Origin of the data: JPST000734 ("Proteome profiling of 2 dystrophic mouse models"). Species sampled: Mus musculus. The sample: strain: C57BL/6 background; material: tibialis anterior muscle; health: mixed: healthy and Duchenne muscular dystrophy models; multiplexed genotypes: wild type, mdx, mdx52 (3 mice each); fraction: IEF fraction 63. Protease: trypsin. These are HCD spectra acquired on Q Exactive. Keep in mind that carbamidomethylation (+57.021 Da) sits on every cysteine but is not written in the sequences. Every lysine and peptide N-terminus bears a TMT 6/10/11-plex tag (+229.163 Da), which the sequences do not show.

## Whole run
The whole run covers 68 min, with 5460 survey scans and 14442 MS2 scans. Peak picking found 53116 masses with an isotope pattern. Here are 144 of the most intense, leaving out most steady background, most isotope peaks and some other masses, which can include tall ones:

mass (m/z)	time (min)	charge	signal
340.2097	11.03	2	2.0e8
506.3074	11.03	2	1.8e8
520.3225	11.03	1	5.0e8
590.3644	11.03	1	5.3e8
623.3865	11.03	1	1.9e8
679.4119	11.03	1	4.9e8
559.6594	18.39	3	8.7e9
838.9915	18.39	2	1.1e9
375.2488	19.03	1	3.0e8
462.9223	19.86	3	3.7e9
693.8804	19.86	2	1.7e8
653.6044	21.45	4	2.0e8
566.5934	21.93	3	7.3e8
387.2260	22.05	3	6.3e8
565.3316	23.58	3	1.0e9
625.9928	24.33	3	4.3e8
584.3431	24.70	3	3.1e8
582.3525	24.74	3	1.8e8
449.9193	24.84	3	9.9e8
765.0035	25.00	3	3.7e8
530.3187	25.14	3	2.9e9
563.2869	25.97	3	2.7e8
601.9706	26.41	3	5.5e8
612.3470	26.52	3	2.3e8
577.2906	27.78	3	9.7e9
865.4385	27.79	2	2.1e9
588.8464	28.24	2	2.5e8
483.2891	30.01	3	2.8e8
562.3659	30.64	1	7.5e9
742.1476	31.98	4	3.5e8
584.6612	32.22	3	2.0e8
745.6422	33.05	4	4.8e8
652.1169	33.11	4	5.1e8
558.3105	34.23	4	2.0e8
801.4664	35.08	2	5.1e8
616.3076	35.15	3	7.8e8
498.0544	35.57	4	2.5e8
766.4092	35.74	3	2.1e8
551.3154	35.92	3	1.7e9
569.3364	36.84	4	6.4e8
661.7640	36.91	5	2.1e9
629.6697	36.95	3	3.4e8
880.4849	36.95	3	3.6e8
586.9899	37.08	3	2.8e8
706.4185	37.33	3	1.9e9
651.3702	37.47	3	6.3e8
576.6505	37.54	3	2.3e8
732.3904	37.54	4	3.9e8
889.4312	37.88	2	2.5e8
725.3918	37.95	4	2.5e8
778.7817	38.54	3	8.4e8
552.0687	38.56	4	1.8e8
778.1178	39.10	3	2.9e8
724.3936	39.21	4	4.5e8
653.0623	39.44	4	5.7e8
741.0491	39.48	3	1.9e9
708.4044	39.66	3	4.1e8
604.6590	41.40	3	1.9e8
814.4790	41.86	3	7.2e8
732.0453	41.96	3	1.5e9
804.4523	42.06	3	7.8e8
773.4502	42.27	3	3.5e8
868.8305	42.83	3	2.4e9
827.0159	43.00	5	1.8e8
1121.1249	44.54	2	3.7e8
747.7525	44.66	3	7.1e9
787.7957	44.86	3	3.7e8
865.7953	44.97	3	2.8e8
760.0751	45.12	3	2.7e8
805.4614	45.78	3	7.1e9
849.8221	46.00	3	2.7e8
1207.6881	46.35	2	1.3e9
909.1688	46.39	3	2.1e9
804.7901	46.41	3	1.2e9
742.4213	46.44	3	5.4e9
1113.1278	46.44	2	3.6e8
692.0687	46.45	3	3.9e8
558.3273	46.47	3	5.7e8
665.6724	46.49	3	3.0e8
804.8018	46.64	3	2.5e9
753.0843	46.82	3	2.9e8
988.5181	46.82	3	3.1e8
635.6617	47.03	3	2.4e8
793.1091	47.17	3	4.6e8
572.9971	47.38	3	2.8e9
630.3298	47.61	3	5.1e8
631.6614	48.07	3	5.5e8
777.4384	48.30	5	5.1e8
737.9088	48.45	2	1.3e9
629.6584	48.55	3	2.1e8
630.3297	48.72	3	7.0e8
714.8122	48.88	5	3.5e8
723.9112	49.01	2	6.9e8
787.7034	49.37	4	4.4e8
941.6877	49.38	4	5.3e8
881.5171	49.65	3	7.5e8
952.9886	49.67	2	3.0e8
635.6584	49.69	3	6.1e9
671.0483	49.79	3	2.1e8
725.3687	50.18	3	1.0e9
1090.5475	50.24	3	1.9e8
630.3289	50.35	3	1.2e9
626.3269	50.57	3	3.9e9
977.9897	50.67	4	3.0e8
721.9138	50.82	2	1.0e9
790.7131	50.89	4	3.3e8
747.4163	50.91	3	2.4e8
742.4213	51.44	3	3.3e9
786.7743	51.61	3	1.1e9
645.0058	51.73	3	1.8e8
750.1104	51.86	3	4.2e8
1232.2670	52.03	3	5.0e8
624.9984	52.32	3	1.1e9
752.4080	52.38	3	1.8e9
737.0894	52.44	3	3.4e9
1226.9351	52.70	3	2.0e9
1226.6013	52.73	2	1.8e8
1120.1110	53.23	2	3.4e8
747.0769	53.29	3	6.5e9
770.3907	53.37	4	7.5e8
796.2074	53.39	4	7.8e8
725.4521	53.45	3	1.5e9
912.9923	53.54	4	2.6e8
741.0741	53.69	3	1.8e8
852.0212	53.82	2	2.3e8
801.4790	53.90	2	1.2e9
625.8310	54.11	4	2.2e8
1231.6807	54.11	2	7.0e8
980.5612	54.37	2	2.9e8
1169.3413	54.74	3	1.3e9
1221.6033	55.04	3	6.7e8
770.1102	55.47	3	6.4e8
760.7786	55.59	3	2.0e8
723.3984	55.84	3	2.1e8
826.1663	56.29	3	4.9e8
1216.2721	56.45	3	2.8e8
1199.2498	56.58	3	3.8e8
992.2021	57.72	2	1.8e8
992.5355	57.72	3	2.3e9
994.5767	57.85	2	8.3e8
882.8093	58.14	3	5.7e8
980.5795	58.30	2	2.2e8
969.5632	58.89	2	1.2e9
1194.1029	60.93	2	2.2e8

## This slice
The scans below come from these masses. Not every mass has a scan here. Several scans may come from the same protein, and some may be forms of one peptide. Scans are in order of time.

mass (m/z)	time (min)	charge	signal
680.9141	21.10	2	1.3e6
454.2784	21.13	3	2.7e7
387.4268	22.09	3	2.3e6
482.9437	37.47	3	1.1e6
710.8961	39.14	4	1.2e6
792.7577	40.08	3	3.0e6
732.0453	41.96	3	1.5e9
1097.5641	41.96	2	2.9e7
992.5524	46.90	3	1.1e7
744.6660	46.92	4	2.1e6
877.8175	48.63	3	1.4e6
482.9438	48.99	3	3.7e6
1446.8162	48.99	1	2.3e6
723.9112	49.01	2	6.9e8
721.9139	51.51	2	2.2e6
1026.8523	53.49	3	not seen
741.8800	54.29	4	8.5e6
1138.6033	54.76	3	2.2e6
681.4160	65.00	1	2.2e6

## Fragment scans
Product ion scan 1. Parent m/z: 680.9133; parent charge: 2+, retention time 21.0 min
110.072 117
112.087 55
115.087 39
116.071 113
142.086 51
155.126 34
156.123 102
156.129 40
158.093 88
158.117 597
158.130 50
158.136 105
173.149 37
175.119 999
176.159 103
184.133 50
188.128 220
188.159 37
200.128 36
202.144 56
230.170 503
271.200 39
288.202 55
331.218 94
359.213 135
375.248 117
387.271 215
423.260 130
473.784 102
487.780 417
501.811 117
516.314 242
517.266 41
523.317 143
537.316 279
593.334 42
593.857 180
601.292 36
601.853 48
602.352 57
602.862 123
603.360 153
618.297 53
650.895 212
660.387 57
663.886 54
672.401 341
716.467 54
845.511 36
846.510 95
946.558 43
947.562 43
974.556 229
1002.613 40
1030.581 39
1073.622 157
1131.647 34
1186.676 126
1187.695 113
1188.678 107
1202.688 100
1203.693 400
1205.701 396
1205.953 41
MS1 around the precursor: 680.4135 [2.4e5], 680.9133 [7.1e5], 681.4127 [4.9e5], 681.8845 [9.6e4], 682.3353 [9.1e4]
Fragment assignments:
| m/z | ion |
|---|---|
| 112.09 | immonium R-17 |
| 158.09 | y1-17 |
| 175.12 | y1 |
| 230.17 | intact tag |
| 288.20 | y2 |
| 331.22 | a1 |
| 359.21 | b1 |
| 387.27 | y3 |
| 487.78 | b4^2+ |
| 501.81 | y6^2+ |
| 516.31 | y4 |
| 537.32 | b5^2+ |
| 593.86 | b6^2+ |
| 672.40 | precursor-17^2+ |
| 716.47 | b2 |
| 845.51 | b3 |
| 946.56 | a4 |
| 947.56 | a4 13C |
| 974.56 | b4 |
| 1002.61 | y6 |
| 1073.62 | b5 |
Putative peptide: EKEEVIR
Reliability: 98%
Other possibilities: nothing close
Protein: Titin (Ttn, A2ASS6)

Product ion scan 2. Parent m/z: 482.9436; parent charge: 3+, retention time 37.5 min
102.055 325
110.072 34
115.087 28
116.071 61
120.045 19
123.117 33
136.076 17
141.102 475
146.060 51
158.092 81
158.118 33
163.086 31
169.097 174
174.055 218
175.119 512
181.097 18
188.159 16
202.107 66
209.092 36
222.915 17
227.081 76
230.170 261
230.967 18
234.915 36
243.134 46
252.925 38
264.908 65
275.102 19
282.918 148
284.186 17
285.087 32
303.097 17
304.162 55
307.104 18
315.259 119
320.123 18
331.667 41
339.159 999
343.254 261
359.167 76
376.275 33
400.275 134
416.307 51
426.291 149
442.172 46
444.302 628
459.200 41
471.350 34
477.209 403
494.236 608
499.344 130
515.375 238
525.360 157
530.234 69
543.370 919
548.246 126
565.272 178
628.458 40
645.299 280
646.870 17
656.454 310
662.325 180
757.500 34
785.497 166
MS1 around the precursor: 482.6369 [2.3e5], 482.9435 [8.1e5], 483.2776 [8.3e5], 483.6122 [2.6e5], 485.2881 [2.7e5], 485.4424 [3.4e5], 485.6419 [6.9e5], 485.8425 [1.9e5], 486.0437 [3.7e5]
Fragment assignments:
| m/z | ion |
|---|---|
| 102.06 | immonium E |
| 141.10 | internal-PA-28 |
| 158.09 | y1-17 |
| 169.10 | internal-PA |
| 175.12 | y1 |
| 230.17 | intact tag |
| 243.13 | internal-IE |
| 304.16 | y2 |
| 315.26 | a1 |
| 320.12 | internal-W(kyn)E |
| 331.67 | y5^2+ |
| 343.25 | b1 |
| 416.31 | a2 |
| 426.29 | b2-18 |
| 444.30 | b2 |
| 477.21 | y3-17 |
| 494.24 | y3 |
| 515.38 | a3 |
| 525.36 | b3-18 |
| 543.37 | b3 |
| 548.25 | y4-17 |
| 565.27 | y4 |
| 628.46 | a4 |
| 645.30 | y5-17 |
| 656.45 | b4 |
| 662.33 | y5 |
| 757.50 | a5 |
| 785.50 | b5 |
Putative peptide: LTVIEPAW(kyn)ER
Reliability: 90%
Other possibilities: nothing close
Protein: Titin (Ttn, A2ASS6)

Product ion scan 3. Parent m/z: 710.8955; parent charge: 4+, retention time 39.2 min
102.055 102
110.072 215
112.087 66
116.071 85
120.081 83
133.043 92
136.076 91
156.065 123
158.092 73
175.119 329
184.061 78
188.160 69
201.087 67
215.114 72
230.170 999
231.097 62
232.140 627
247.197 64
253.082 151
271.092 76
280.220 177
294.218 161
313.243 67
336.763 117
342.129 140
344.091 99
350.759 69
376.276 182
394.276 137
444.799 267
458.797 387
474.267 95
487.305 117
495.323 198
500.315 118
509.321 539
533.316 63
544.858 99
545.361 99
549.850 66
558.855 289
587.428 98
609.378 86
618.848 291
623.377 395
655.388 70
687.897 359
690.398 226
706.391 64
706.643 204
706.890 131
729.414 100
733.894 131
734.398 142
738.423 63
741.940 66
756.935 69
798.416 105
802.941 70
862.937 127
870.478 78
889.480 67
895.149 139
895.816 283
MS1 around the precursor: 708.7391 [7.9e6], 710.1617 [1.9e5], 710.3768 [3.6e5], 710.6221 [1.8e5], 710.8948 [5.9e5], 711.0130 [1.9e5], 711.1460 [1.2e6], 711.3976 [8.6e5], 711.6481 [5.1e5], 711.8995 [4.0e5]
Fragment assignments:
| m/z | ion |
|---|---|
| 102.06 | immonium E |
| 112.09 | immonium R-17 |
| 120.08 | immonium F |
| 158.09 | y1-17 |
| 175.12 | y1 |
| 215.11 | y2-17 |
| 230.17 | intact tag |
| 231.10 | internal-ET |
| 232.14 | y2 |
| 294.22 | b1^2+ |
| 350.76 | b2^2+ |
| 394.28 | b3^2+ |
| 458.80 | b4^2+ |
| 474.27 | y4 |
| 500.32 | b5-18^2+ |
| 509.32 | b5^2+ |
| 533.32 | y7^2+ |
| 549.85 | b6-18^2+ |
| 558.86 | b6^2+ |
| 587.43 | b1 |
| 618.85 | y9^2+ |
| 623.38 | b7^2+ |
| 687.90 | b8^2+ |
| 706.39 | precursor-18^4+ |
| 706.64 | precursor-17^4+ |
| 706.89 | precursor-17^4+ 13C |
| 729.41 | b9-18^2+ |
| 733.89 | y11^2+ |
| 734.40 | y11^2+ 13C |
| 738.42 | b9^2+ |
| 798.42 | y12^2+ |
| 802.94 | b10^2+ |
| 862.94 | y13^2+ |
| 870.48 | b17^3+ |
| 889.48 | b18^3+ |
Putative peptide: KLSETVEETEGNSFKLEGR
Reliability: 99%
Other possibilities: nothing close
Protein: Titin (Ttn, A2ASS6)

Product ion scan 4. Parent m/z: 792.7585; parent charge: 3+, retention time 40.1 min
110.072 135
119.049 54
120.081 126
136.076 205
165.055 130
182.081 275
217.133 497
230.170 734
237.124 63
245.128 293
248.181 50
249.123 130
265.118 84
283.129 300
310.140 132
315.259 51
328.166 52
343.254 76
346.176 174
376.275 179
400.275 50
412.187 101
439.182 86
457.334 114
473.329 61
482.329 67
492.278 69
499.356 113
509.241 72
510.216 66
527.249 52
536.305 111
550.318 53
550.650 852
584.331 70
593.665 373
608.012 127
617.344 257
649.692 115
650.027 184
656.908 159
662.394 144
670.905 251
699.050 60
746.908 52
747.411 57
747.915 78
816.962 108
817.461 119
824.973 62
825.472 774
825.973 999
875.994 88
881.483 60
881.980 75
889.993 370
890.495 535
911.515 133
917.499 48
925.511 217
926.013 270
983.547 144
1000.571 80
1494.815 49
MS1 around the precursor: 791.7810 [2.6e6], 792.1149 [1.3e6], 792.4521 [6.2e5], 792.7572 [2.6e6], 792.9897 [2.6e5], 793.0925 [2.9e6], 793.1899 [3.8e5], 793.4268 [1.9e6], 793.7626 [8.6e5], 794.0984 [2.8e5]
Fragment assignments:
| m/z | ion |
|---|---|
| 120.08 | immonium F |
| 136.08 | immonium Y |
| 182.08 | y1 |
| 230.17 | intact tag |
| 265.12 | y2-18 |
| 283.13 | y2 |
| 310.14 | internal-PPD |
| 315.26 | a1 |
| 328.17 | internal-PFT-18 |
| 343.25 | b1 |
| 346.18 | internal-PFT |
| 412.19 | y3-18 |
| 439.18 | internal-PPDE |
| 482.33 | b2-17 |
| 492.28 | b8^2+ |
| 499.36 | b2 |
| 509.24 | y4-18 |
| 510.22 | internal-PPDEA |
| 527.25 | y4 |
| 662.39 | b9-17^2+ |
| 670.91 | b9^2+ |
| 816.96 | b12-17^2+ |
| 817.46 | b12-17^2+ 13C |
| 825.47 | b12^2+ |
| 825.97 | b12^2+ 13C |
| 881.48 | b13-17^2+ |
| 881.98 | b13-17^2+ 13C |
| 889.99 | b13^2+ |
| 890.50 | b13^2+ 13C |
| 925.51 | b14^2+ |
| 926.01 | b14^2+ 13C |
| 983.55 | b8 |
Putative peptide: LRPGSGGEKPPDEAPFTY
Reliability: 99%
Other possibilities: nothing close
Protein: Titin (Ttn, A2ASS6)

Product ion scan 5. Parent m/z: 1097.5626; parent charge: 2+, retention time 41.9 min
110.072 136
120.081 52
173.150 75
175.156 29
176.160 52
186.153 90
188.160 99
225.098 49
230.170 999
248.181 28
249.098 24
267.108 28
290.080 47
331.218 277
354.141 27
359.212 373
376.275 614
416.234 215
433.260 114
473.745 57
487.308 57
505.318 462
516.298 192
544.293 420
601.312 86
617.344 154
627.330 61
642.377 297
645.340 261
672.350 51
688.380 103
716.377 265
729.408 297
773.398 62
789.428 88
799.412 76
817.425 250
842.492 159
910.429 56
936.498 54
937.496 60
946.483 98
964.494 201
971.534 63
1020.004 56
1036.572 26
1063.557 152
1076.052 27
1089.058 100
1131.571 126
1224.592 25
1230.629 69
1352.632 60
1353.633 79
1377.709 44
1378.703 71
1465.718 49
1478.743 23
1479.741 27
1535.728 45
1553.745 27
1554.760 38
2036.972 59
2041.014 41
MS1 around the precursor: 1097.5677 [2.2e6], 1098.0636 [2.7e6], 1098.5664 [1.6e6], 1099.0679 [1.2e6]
Fragment assignments:
| m/z | ion |
|---|---|
| 110.07 | immonium H |
| 120.08 | immonium F |
| 225.10 | internal-SH |
| 230.17 | intact tag |
| 249.10 | internal-HE-18 |
| 267.11 | internal-HE |
| 290.08 | internal-CE |
| 331.22 | a1 |
| 354.14 | internal-SHE |
| 359.21 | b1 |
| 376.28 | y1 |
| 416.23 | b2 |
| 487.31 | y2-18 |
| 505.32 | y2 |
| 516.30 | a3 |
| 544.29 | b3 |
| 617.34 | a4 |
| 627.33 | b4-18 |
| 642.38 | y3 |
| 645.34 | b4 |
| 688.38 | a5 |
| 716.38 | b5 |
| 729.41 | y4 |
| 789.43 | a6 |
| 799.41 | b6-18 |
| 817.43 | b6 |
| 842.49 | y5 |
| 936.50 | a7 |
| 937.50 | a7 13C |
| 946.48 | b7-18 |
| 964.49 | b7 |
| 971.53 | y6 |
| 1063.56 | b8 |
| 1089.06 | precursor-17^2+ |
| 1131.57 | y7 |
| 1230.63 | y8 |
| 1352.63 | b10 |
| 1353.63 | b10 13C |
| 1377.71 | y9 |
| 1378.70 | y9 13C |
| 1465.72 | b11 |
| 1478.74 | y10 |
| 1479.74 | y10 13C |
| 1535.73 | b12-17 |
Putative peptide: EGQTATFVCELSHEK
Reliability: 99%
Other possibilities: nothing close
Protein: Titin (Ttn, A2ASS6)

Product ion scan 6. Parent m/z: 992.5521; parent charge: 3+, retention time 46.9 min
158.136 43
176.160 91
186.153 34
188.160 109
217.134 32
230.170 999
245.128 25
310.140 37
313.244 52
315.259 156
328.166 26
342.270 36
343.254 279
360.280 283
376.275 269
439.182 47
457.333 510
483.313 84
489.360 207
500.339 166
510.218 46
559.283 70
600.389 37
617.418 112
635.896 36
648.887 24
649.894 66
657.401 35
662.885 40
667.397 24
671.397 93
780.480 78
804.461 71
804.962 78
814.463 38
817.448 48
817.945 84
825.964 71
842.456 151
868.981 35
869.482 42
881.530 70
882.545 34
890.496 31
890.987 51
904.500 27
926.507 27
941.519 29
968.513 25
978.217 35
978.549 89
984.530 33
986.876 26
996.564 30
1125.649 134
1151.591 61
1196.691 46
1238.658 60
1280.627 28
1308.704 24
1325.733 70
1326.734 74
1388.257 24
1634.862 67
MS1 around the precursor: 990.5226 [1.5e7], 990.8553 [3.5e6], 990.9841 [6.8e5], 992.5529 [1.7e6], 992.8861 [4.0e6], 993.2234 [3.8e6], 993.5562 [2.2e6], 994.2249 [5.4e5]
Fragment assignments:
| m/z | ion |
|---|---|
| 230.17 | intact tag |
| 310.14 | internal-PPD |
| 315.26 | a1 |
| 343.25 | b1 |
| 376.28 | y1 |
| 439.18 | internal-PPDE |
| 483.31 | b2-17 |
| 489.36 | y2 |
| 500.34 | b2 |
| 510.22 | internal-PPDEA |
| 600.39 | y3-17 |
| 617.42 | y3 |
| 662.89 | b9-17^2+ |
| 667.40 | internal-KPPD |
| 671.40 | b9^2+ |
| 780.48 | y4 |
| 817.45 | b12-17^2+ |
| 817.95 | b12-17^2+ 13C |
| 825.96 | b12^2+ |
| 881.53 | y5 |
| 984.53 | b8 |
| 986.88 | precursor-17^3+ |
| 996.56 | y13^2+ |
| 1125.65 | y7 |
| 1196.69 | y8 |
| 1238.66 | y19^2+ |
| 1308.70 | y9-17 |
| 1325.73 | y9 |
| 1326.73 | y9 13C |
| 1634.86 | y12 |
Putative peptide: LR(cit)PGSGGEKPPDEAPFTYQLK
Reliability: 90%
Other possibilities: nothing close
Protein: Titin (Ttn, A2ASS6)

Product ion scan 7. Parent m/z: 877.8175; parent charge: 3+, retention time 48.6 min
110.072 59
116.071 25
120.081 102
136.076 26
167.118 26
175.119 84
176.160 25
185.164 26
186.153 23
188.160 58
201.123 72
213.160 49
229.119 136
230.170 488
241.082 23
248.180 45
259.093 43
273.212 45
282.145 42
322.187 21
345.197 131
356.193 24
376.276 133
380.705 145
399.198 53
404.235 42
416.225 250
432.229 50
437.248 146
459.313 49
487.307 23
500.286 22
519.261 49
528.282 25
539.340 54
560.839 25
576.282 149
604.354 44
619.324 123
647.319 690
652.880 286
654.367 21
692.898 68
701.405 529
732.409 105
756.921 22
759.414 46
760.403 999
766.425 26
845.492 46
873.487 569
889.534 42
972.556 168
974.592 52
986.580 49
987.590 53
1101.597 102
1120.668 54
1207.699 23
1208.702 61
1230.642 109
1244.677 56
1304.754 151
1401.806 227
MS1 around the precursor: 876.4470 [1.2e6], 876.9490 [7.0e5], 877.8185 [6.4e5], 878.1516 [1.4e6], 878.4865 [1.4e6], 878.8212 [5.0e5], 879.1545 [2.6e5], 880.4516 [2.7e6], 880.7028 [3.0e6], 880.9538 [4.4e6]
Fragment assignments:
| m/z | ion |
|---|---|
| 120.08 | immonium F |
| 175.12 | y1 |
| 185.16 | internal-IV-28 |
| 201.12 | internal-VT |
| 213.16 | internal-IV |
| 229.12 | internal-VQ(deam) |
| 230.17 | intact tag |
| 241.08 | internal-Q(deam)E-18 |
| 259.09 | internal-Q(deam)E |
| 282.15 | internal-PPS |
| 345.20 | b1 |
| 399.20 | y4-17 |
| 404.24 | a2 |
| 416.23 | y4 |
| 432.23 | b2 |
| 459.31 | internal-TK |
| 487.31 | y7^2+ |
| 519.26 | b3 |
| 528.28 | internal-PPSFV |
| 560.84 | y8^2+ |
| 576.28 | b4 |
| 604.35 | y9^2+ |
| 619.32 | a5 |
| 647.32 | b5 |
| 652.88 | y10^2+ |
| 692.90 | y11-17^2+ |
| 701.41 | y11^2+ |
| 732.41 | a6 |
| 756.92 | y12-18^2+ |
| 760.40 | b6 |
| 845.49 | a7 |
| 873.49 | b7 |
| 889.53 | internal-PSFVTK |
| 972.56 | b8 |
| 1101.60 | b9 |
| 1120.67 | y8 |
| 1207.70 | y9 |
| 1230.64 | b10 |
| 1304.75 | y10 |
| 1401.81 | y11 |
Putative peptide: DSSGALIVQ(deam)EPPSFVTKPGSR
Reliability: 99%
Other possibilities: nothing close
Protein: Titin (Ttn, A2ASS6)

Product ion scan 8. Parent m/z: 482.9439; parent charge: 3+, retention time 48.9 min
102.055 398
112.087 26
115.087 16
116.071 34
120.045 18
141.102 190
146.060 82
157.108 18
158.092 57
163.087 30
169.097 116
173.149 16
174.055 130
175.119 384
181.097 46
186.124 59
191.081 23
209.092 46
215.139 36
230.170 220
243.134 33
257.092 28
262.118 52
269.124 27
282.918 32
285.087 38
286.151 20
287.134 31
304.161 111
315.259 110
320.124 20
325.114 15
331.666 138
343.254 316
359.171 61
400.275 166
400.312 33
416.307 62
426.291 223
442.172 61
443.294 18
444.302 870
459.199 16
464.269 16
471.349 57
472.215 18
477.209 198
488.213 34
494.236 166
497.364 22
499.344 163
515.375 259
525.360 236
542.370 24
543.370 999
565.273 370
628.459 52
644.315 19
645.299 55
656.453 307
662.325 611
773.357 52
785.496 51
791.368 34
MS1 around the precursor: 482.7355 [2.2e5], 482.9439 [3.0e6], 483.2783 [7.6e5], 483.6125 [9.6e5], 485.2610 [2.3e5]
The same precursor as scan 2, but 11 min later. Recurring here: scan 2's b4, b5, y1, y2, y3, y4, y5 and y5^2+.
Fragment assignments:
| m/z | ion |
|---|---|
| 102.06 | immonium E |
| 112.09 | immonium R-17 |
| 141.10 | internal-PA-28 |
| 157.11 | y1-18 |
| 158.09 | y1-17 |
| 169.10 | internal-PA |
| 175.12 | y1 |
| 215.14 | internal-IE-28 |
| 230.17 | intact tag |
| 243.13 | internal-IE |
| 262.12 | internal-AW(kyn) |
| 286.15 | y2-18 |
| 287.13 | y2-17 |
| 304.16 | y2 |
| 315.26 | a1 |
| 320.12 | internal-W(kyn)E |
| 331.67 | y5^2+ |
| 343.25 | b1 |
| 359.17 | internal-PAW(kyn) |
| 416.31 | a2 |
| 426.29 | b2-18 |
| 444.30 | b2 |
| 477.21 | y3-17 |
| 488.21 | internal-EPAW(kyn) |
| 494.24 | y3 |
| 515.38 | a3 |
| 525.36 | b3-18 |
| 543.37 | b3 |
| 565.27 | y4 |
| 628.46 | a4 |
| 644.32 | y5-18 |
| 645.30 | y5-17 |
| 656.45 | b4 |
| 662.33 | y5 |
| 773.36 | y6-18 |
| 785.50 | b5 |
| 791.37 | y6 |
Putative peptide: LTVIEPAW(kyn)ER
Reliability: 90%
Other possibilities: nothing close
Protein: Titin (Ttn, A2ASS6)

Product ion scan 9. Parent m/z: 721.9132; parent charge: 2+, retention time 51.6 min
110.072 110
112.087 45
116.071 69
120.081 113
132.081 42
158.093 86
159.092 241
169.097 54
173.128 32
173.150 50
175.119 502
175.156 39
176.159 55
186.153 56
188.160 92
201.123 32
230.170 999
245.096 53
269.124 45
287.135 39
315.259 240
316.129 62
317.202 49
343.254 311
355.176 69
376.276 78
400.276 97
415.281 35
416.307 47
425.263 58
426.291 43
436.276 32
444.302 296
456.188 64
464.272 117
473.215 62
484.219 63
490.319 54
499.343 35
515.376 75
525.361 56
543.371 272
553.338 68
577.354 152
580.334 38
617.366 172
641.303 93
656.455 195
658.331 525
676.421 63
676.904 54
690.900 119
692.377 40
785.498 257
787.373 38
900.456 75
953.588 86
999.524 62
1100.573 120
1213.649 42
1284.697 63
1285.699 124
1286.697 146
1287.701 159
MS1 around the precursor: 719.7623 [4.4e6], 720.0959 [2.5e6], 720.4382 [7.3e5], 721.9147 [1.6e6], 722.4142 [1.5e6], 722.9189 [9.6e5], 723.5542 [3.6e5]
Compared with scan 2, the neutral mass is about 4.00 Da lighter. Recurring here: scan 2's b1, b2, b3, b4, b5 and y1. Shifted by that mass: scan 2's y5 to 658.33.
Fragment assignments:
| m/z | ion |
|---|---|
| 112.09 | immonium R-17 |
| 158.09 | y1-17 |
| 159.09 | immonium W |
| 169.10 | internal-PA |
| 173.13 | internal-TV-28 |
| 175.12 | y1 |
| 201.12 | internal-TV |
| 230.17 | intact tag |
| 287.14 | y2-17 |
| 315.26 | a1 |
| 316.13 | internal-WE |
| 343.25 | b1 |
| 355.18 | internal-PAW |
| 416.31 | a2 |
| 426.29 | b2-18 |
| 444.30 | b2 |
| 473.22 | y3-17 |
| 484.22 | internal-EPAW |
| 515.38 | a3 |
| 525.36 | b3-18 |
| 543.37 | b3 |
| 641.30 | y5-17 |
| 656.46 | b4 |
| 658.33 | y5 |
| 785.50 | b5 |
| 787.37 | y6 |
| 900.46 | y7 |
| 953.59 | b7 |
| 999.52 | y8 |
| 1100.57 | y9 |
Putative peptide: LTVIEPAWER
Reliability: 99%
Other possibilities: nothing close
Protein: Titin (Ttn, A2ASS6)

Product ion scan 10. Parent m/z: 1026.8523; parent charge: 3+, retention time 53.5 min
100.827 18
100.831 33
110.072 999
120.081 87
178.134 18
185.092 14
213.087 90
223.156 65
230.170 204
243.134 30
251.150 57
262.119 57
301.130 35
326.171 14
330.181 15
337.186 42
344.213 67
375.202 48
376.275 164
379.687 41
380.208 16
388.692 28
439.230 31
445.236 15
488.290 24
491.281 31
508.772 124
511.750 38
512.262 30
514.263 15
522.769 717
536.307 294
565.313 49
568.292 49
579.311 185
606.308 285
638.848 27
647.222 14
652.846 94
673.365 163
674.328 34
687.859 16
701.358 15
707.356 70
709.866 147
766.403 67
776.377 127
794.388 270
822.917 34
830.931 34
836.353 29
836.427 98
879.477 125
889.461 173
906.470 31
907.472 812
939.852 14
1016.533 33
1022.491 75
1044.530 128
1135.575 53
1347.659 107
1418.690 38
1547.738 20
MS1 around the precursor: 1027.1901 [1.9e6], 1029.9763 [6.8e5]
Fragment assignments:
| m/z | ion |
|---|---|
| 110.07 | immonium H |
| 120.08 | immonium F |
| 185.09 | internal-PD-28 |
| 213.09 | internal-PD |
| 223.16 | internal-LH-28 |
| 230.17 | intact tag |
| 243.13 | internal-LE |
| 251.15 | internal-LH |
| 262.12 | internal-FN |
| 301.13 | internal-YH |
| 326.17 | internal-PDI |
| 337.19 | y3^2+ |
| 344.21 | b1 |
| 375.20 | internal-IFN |
| 376.28 | y1 |
| 439.23 | internal-TSLH |
| 488.29 | internal-IFNL |
| 491.28 | b2 |
| 511.75 | y6^2+ |
| 512.26 | internal-HIFN |
| 522.77 | b7^2+ |
| 536.31 | y2 |
| 568.29 | y7^2+ |
| 579.31 | b8^2+ |
| 606.31 | b3 |
| 652.85 | b9^2+ |
| 673.37 | y3 |
| 674.33 | y9^2+ |
| 701.36 | b10-17^2+ |
| 707.36 | b4 |
| 709.87 | b10^2+ |
| 766.40 | b11^2+ |
| 776.38 | b5-18 |
| 794.39 | b5 |
| 830.93 | b12^2+ |
| 836.43 | y4 |
| 879.48 | a6 |
| 889.46 | b6-18 |
| 906.47 | b14-17^2+ |
| 907.47 | b6 |
| 1016.53 | a7 |
| 1022.49 | y6 |
| 1044.53 | b7 |
| 1135.58 | y7 |
| 1347.66 | y9 |
| 1418.69 | y10 |
| 1547.74 | y11 |
Putative peptide: NFDTSLHIFNLEAPDIGEYHCK
Reliability: 99%
Other possibilities: nothing close
Protein: Titin (Ttn, A2ASS6)

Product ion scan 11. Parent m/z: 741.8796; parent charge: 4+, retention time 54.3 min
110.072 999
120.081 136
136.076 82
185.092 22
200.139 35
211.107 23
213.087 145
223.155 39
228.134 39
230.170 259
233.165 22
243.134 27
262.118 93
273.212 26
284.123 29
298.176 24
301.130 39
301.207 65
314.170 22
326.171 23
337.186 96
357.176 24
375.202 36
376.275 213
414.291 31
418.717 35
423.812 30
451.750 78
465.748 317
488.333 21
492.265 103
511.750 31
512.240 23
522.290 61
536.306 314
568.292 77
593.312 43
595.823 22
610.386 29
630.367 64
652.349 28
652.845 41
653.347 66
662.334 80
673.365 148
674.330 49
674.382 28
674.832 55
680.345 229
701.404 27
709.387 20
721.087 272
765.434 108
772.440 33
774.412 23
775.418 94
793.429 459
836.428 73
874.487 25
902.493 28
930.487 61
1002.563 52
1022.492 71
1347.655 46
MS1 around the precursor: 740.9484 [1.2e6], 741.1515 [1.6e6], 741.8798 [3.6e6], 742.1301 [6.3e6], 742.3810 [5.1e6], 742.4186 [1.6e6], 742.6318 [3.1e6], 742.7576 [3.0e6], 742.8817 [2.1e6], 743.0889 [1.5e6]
Relative to scan 10, the neutral mass is about 114.05 Da lighter. Shared peaks include scan 10's y3, y3^2+, y4, y6, y6^2+, y7^2+, y9 and y9^2+. Moved by the same mass: scan 10's b3 to 492.27 (b2 here), b4 to 593.31 (b3 here), b5 to 680.35 (b4 here), b6 to 793.43 (b5 here), b7 to 930.49 (b6 here).
Fragment assignments:
| m/z | ion |
|---|---|
| 110.07 | immonium H |
| 120.08 | immonium F |
| 136.08 | immonium Y |
| 185.09 | internal-PD-28 |
| 200.14 | internal-NL-28 |
| 213.09 | internal-PD |
| 228.13 | internal-NL |
| 230.17 | intact tag |
| 243.13 | internal-LE |
| 262.12 | internal-FN |
| 284.12 | internal-APD |
| 301.13 | internal-YH |
| 314.17 | internal-LEA |
| 326.17 | internal-PDI |
| 337.19 | y3^2+ |
| 357.18 | internal-NLE |
| 375.20 | internal-IFN |
| 376.28 | y1 |
| 418.72 | y4^2+ |
| 465.75 | b6^2+ |
| 492.27 | b2 |
| 511.75 | y6^2+ |
| 522.29 | b7^2+ |
| 536.31 | y2 |
| 568.29 | y7^2+ |
| 593.31 | b3 |
| 595.82 | b8^2+ |
| 652.35 | a4 |
| 652.85 | b9^2+ |
| 662.33 | b4-18 |
| 673.37 | y3 |
| 674.33 | y9^2+ |
| 674.83 | y9^2+ 13C |
| 680.35 | b4 |
| 709.39 | b10^2+ |
| 765.43 | a5 |
| 775.42 | b5-18 |
| 793.43 | b5 |
| 836.43 | y4 |
| 902.49 | a6 |
| 930.49 | b6 |
| 1022.49 | y6 |
| 1347.66 | y9 |
Putative peptide: FDTSLHIFNLEAPDIGEYHCK
Reliability: 99%
Other possibilities: nothing close
Protein: Titin (Ttn, A2ASS6)

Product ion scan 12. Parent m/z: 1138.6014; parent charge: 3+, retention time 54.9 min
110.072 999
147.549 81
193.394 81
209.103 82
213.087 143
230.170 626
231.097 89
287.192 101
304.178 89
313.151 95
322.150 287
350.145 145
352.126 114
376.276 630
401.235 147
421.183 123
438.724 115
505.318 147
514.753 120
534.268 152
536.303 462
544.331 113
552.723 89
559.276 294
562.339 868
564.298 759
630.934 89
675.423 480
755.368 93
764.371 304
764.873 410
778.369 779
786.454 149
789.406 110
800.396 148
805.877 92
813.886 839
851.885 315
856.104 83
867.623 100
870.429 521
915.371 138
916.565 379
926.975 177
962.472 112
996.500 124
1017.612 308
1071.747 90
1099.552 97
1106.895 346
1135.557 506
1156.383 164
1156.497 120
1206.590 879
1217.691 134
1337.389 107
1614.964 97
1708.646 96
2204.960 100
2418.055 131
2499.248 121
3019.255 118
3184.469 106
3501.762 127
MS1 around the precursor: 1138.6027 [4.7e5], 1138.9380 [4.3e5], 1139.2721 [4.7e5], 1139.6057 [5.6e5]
Fragment assignments:
| m/z | ion |
|---|---|
| 110.07 | immonium H |
| 209.10 | internal-HA |
| 213.09 | internal-PD |
| 230.17 | intact tag |
| 231.10 | internal-ET |
| 287.19 | b1 |
| 313.15 | internal-PQS |
| 350.15 | internal-PDH |
| 376.28 | y1 |
| 401.24 | b2 |
| 421.18 | internal-APDH |
| 505.32 | y2 |
| 534.27 | internal-PDHAL |
| 536.30 | a3 |
| 544.33 | y3-18 |
| 562.34 | y3 |
| 564.30 | b3 |
| 675.42 | y4 |
| 778.37 | b13^2+ |
| 786.45 | y5-17 |
| 789.41 | b5 |
| 813.89 | b14^2+ |
| 870.43 | b15^2+ |
| 916.57 | y6 |
| 926.98 | b16^2+ |
| 1017.61 | y7 |
| 1135.56 | b9 |
| 1206.59 | b10 |
| 1217.69 | y9 |
Putative peptide: GNYPQSSTAAPDHALLSSVAAETLQLGEK
Reliability: 99%
Other possibilities: nothing close
Protein: Titin (Ttn, A2ASS6)

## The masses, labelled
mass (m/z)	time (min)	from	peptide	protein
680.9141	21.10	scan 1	EKEEVIR	Ttn
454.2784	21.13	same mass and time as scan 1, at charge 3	EKEEVIR	Ttn
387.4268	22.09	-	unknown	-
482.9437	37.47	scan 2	LTVIEPAW(kyn)ER	Ttn
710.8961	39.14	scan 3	KLSETVEETEGNSFKLEGR	Ttn
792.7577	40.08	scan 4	LRPGSGGEKPPDEAPFTY	Ttn
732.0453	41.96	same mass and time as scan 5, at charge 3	EGQTATFVCELSHEK	Ttn
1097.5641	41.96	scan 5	EGQTATFVCELSHEK	Ttn
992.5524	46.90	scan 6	LR(cit)PGSGGEKPPDEAPFTYQLK	Ttn
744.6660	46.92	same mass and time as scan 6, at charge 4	LR(cit)PGSGGEKPPDEAPFTYQLK	Ttn
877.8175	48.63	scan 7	DSSGALIVQ(deam)EPPSFVTKPGSR	Ttn
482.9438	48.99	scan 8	LTVIEPAW(kyn)ER	Ttn
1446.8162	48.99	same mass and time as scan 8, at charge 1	LTVIEPAW(kyn)ER	Ttn
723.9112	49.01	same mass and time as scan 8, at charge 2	LTVIEPAW(kyn)ER	Ttn
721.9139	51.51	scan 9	LTVIEPAWER	Ttn
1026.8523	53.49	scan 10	NFDTSLHIFNLEAPDIGEYHCK	Ttn
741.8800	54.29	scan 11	FDTSLHIFNLEAPDIGEYHCK	Ttn
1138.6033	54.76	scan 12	GNYPQSSTAAPDHALLSSVAAETLQLGEK	Ttn
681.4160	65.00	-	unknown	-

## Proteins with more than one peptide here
- Scans 1, 2, 3, 4, 5, 6, 7, 8, 9, 10, 11 and 12: 10 peptides of Titin (Ttn, A2ASS6). These scans cover residues 3886-3914, 5083-5103, 6534-6540, 7398-7419, 9142-9160, 9628-9637, 12880-12900 and 13376-13390 of its 35213 residues.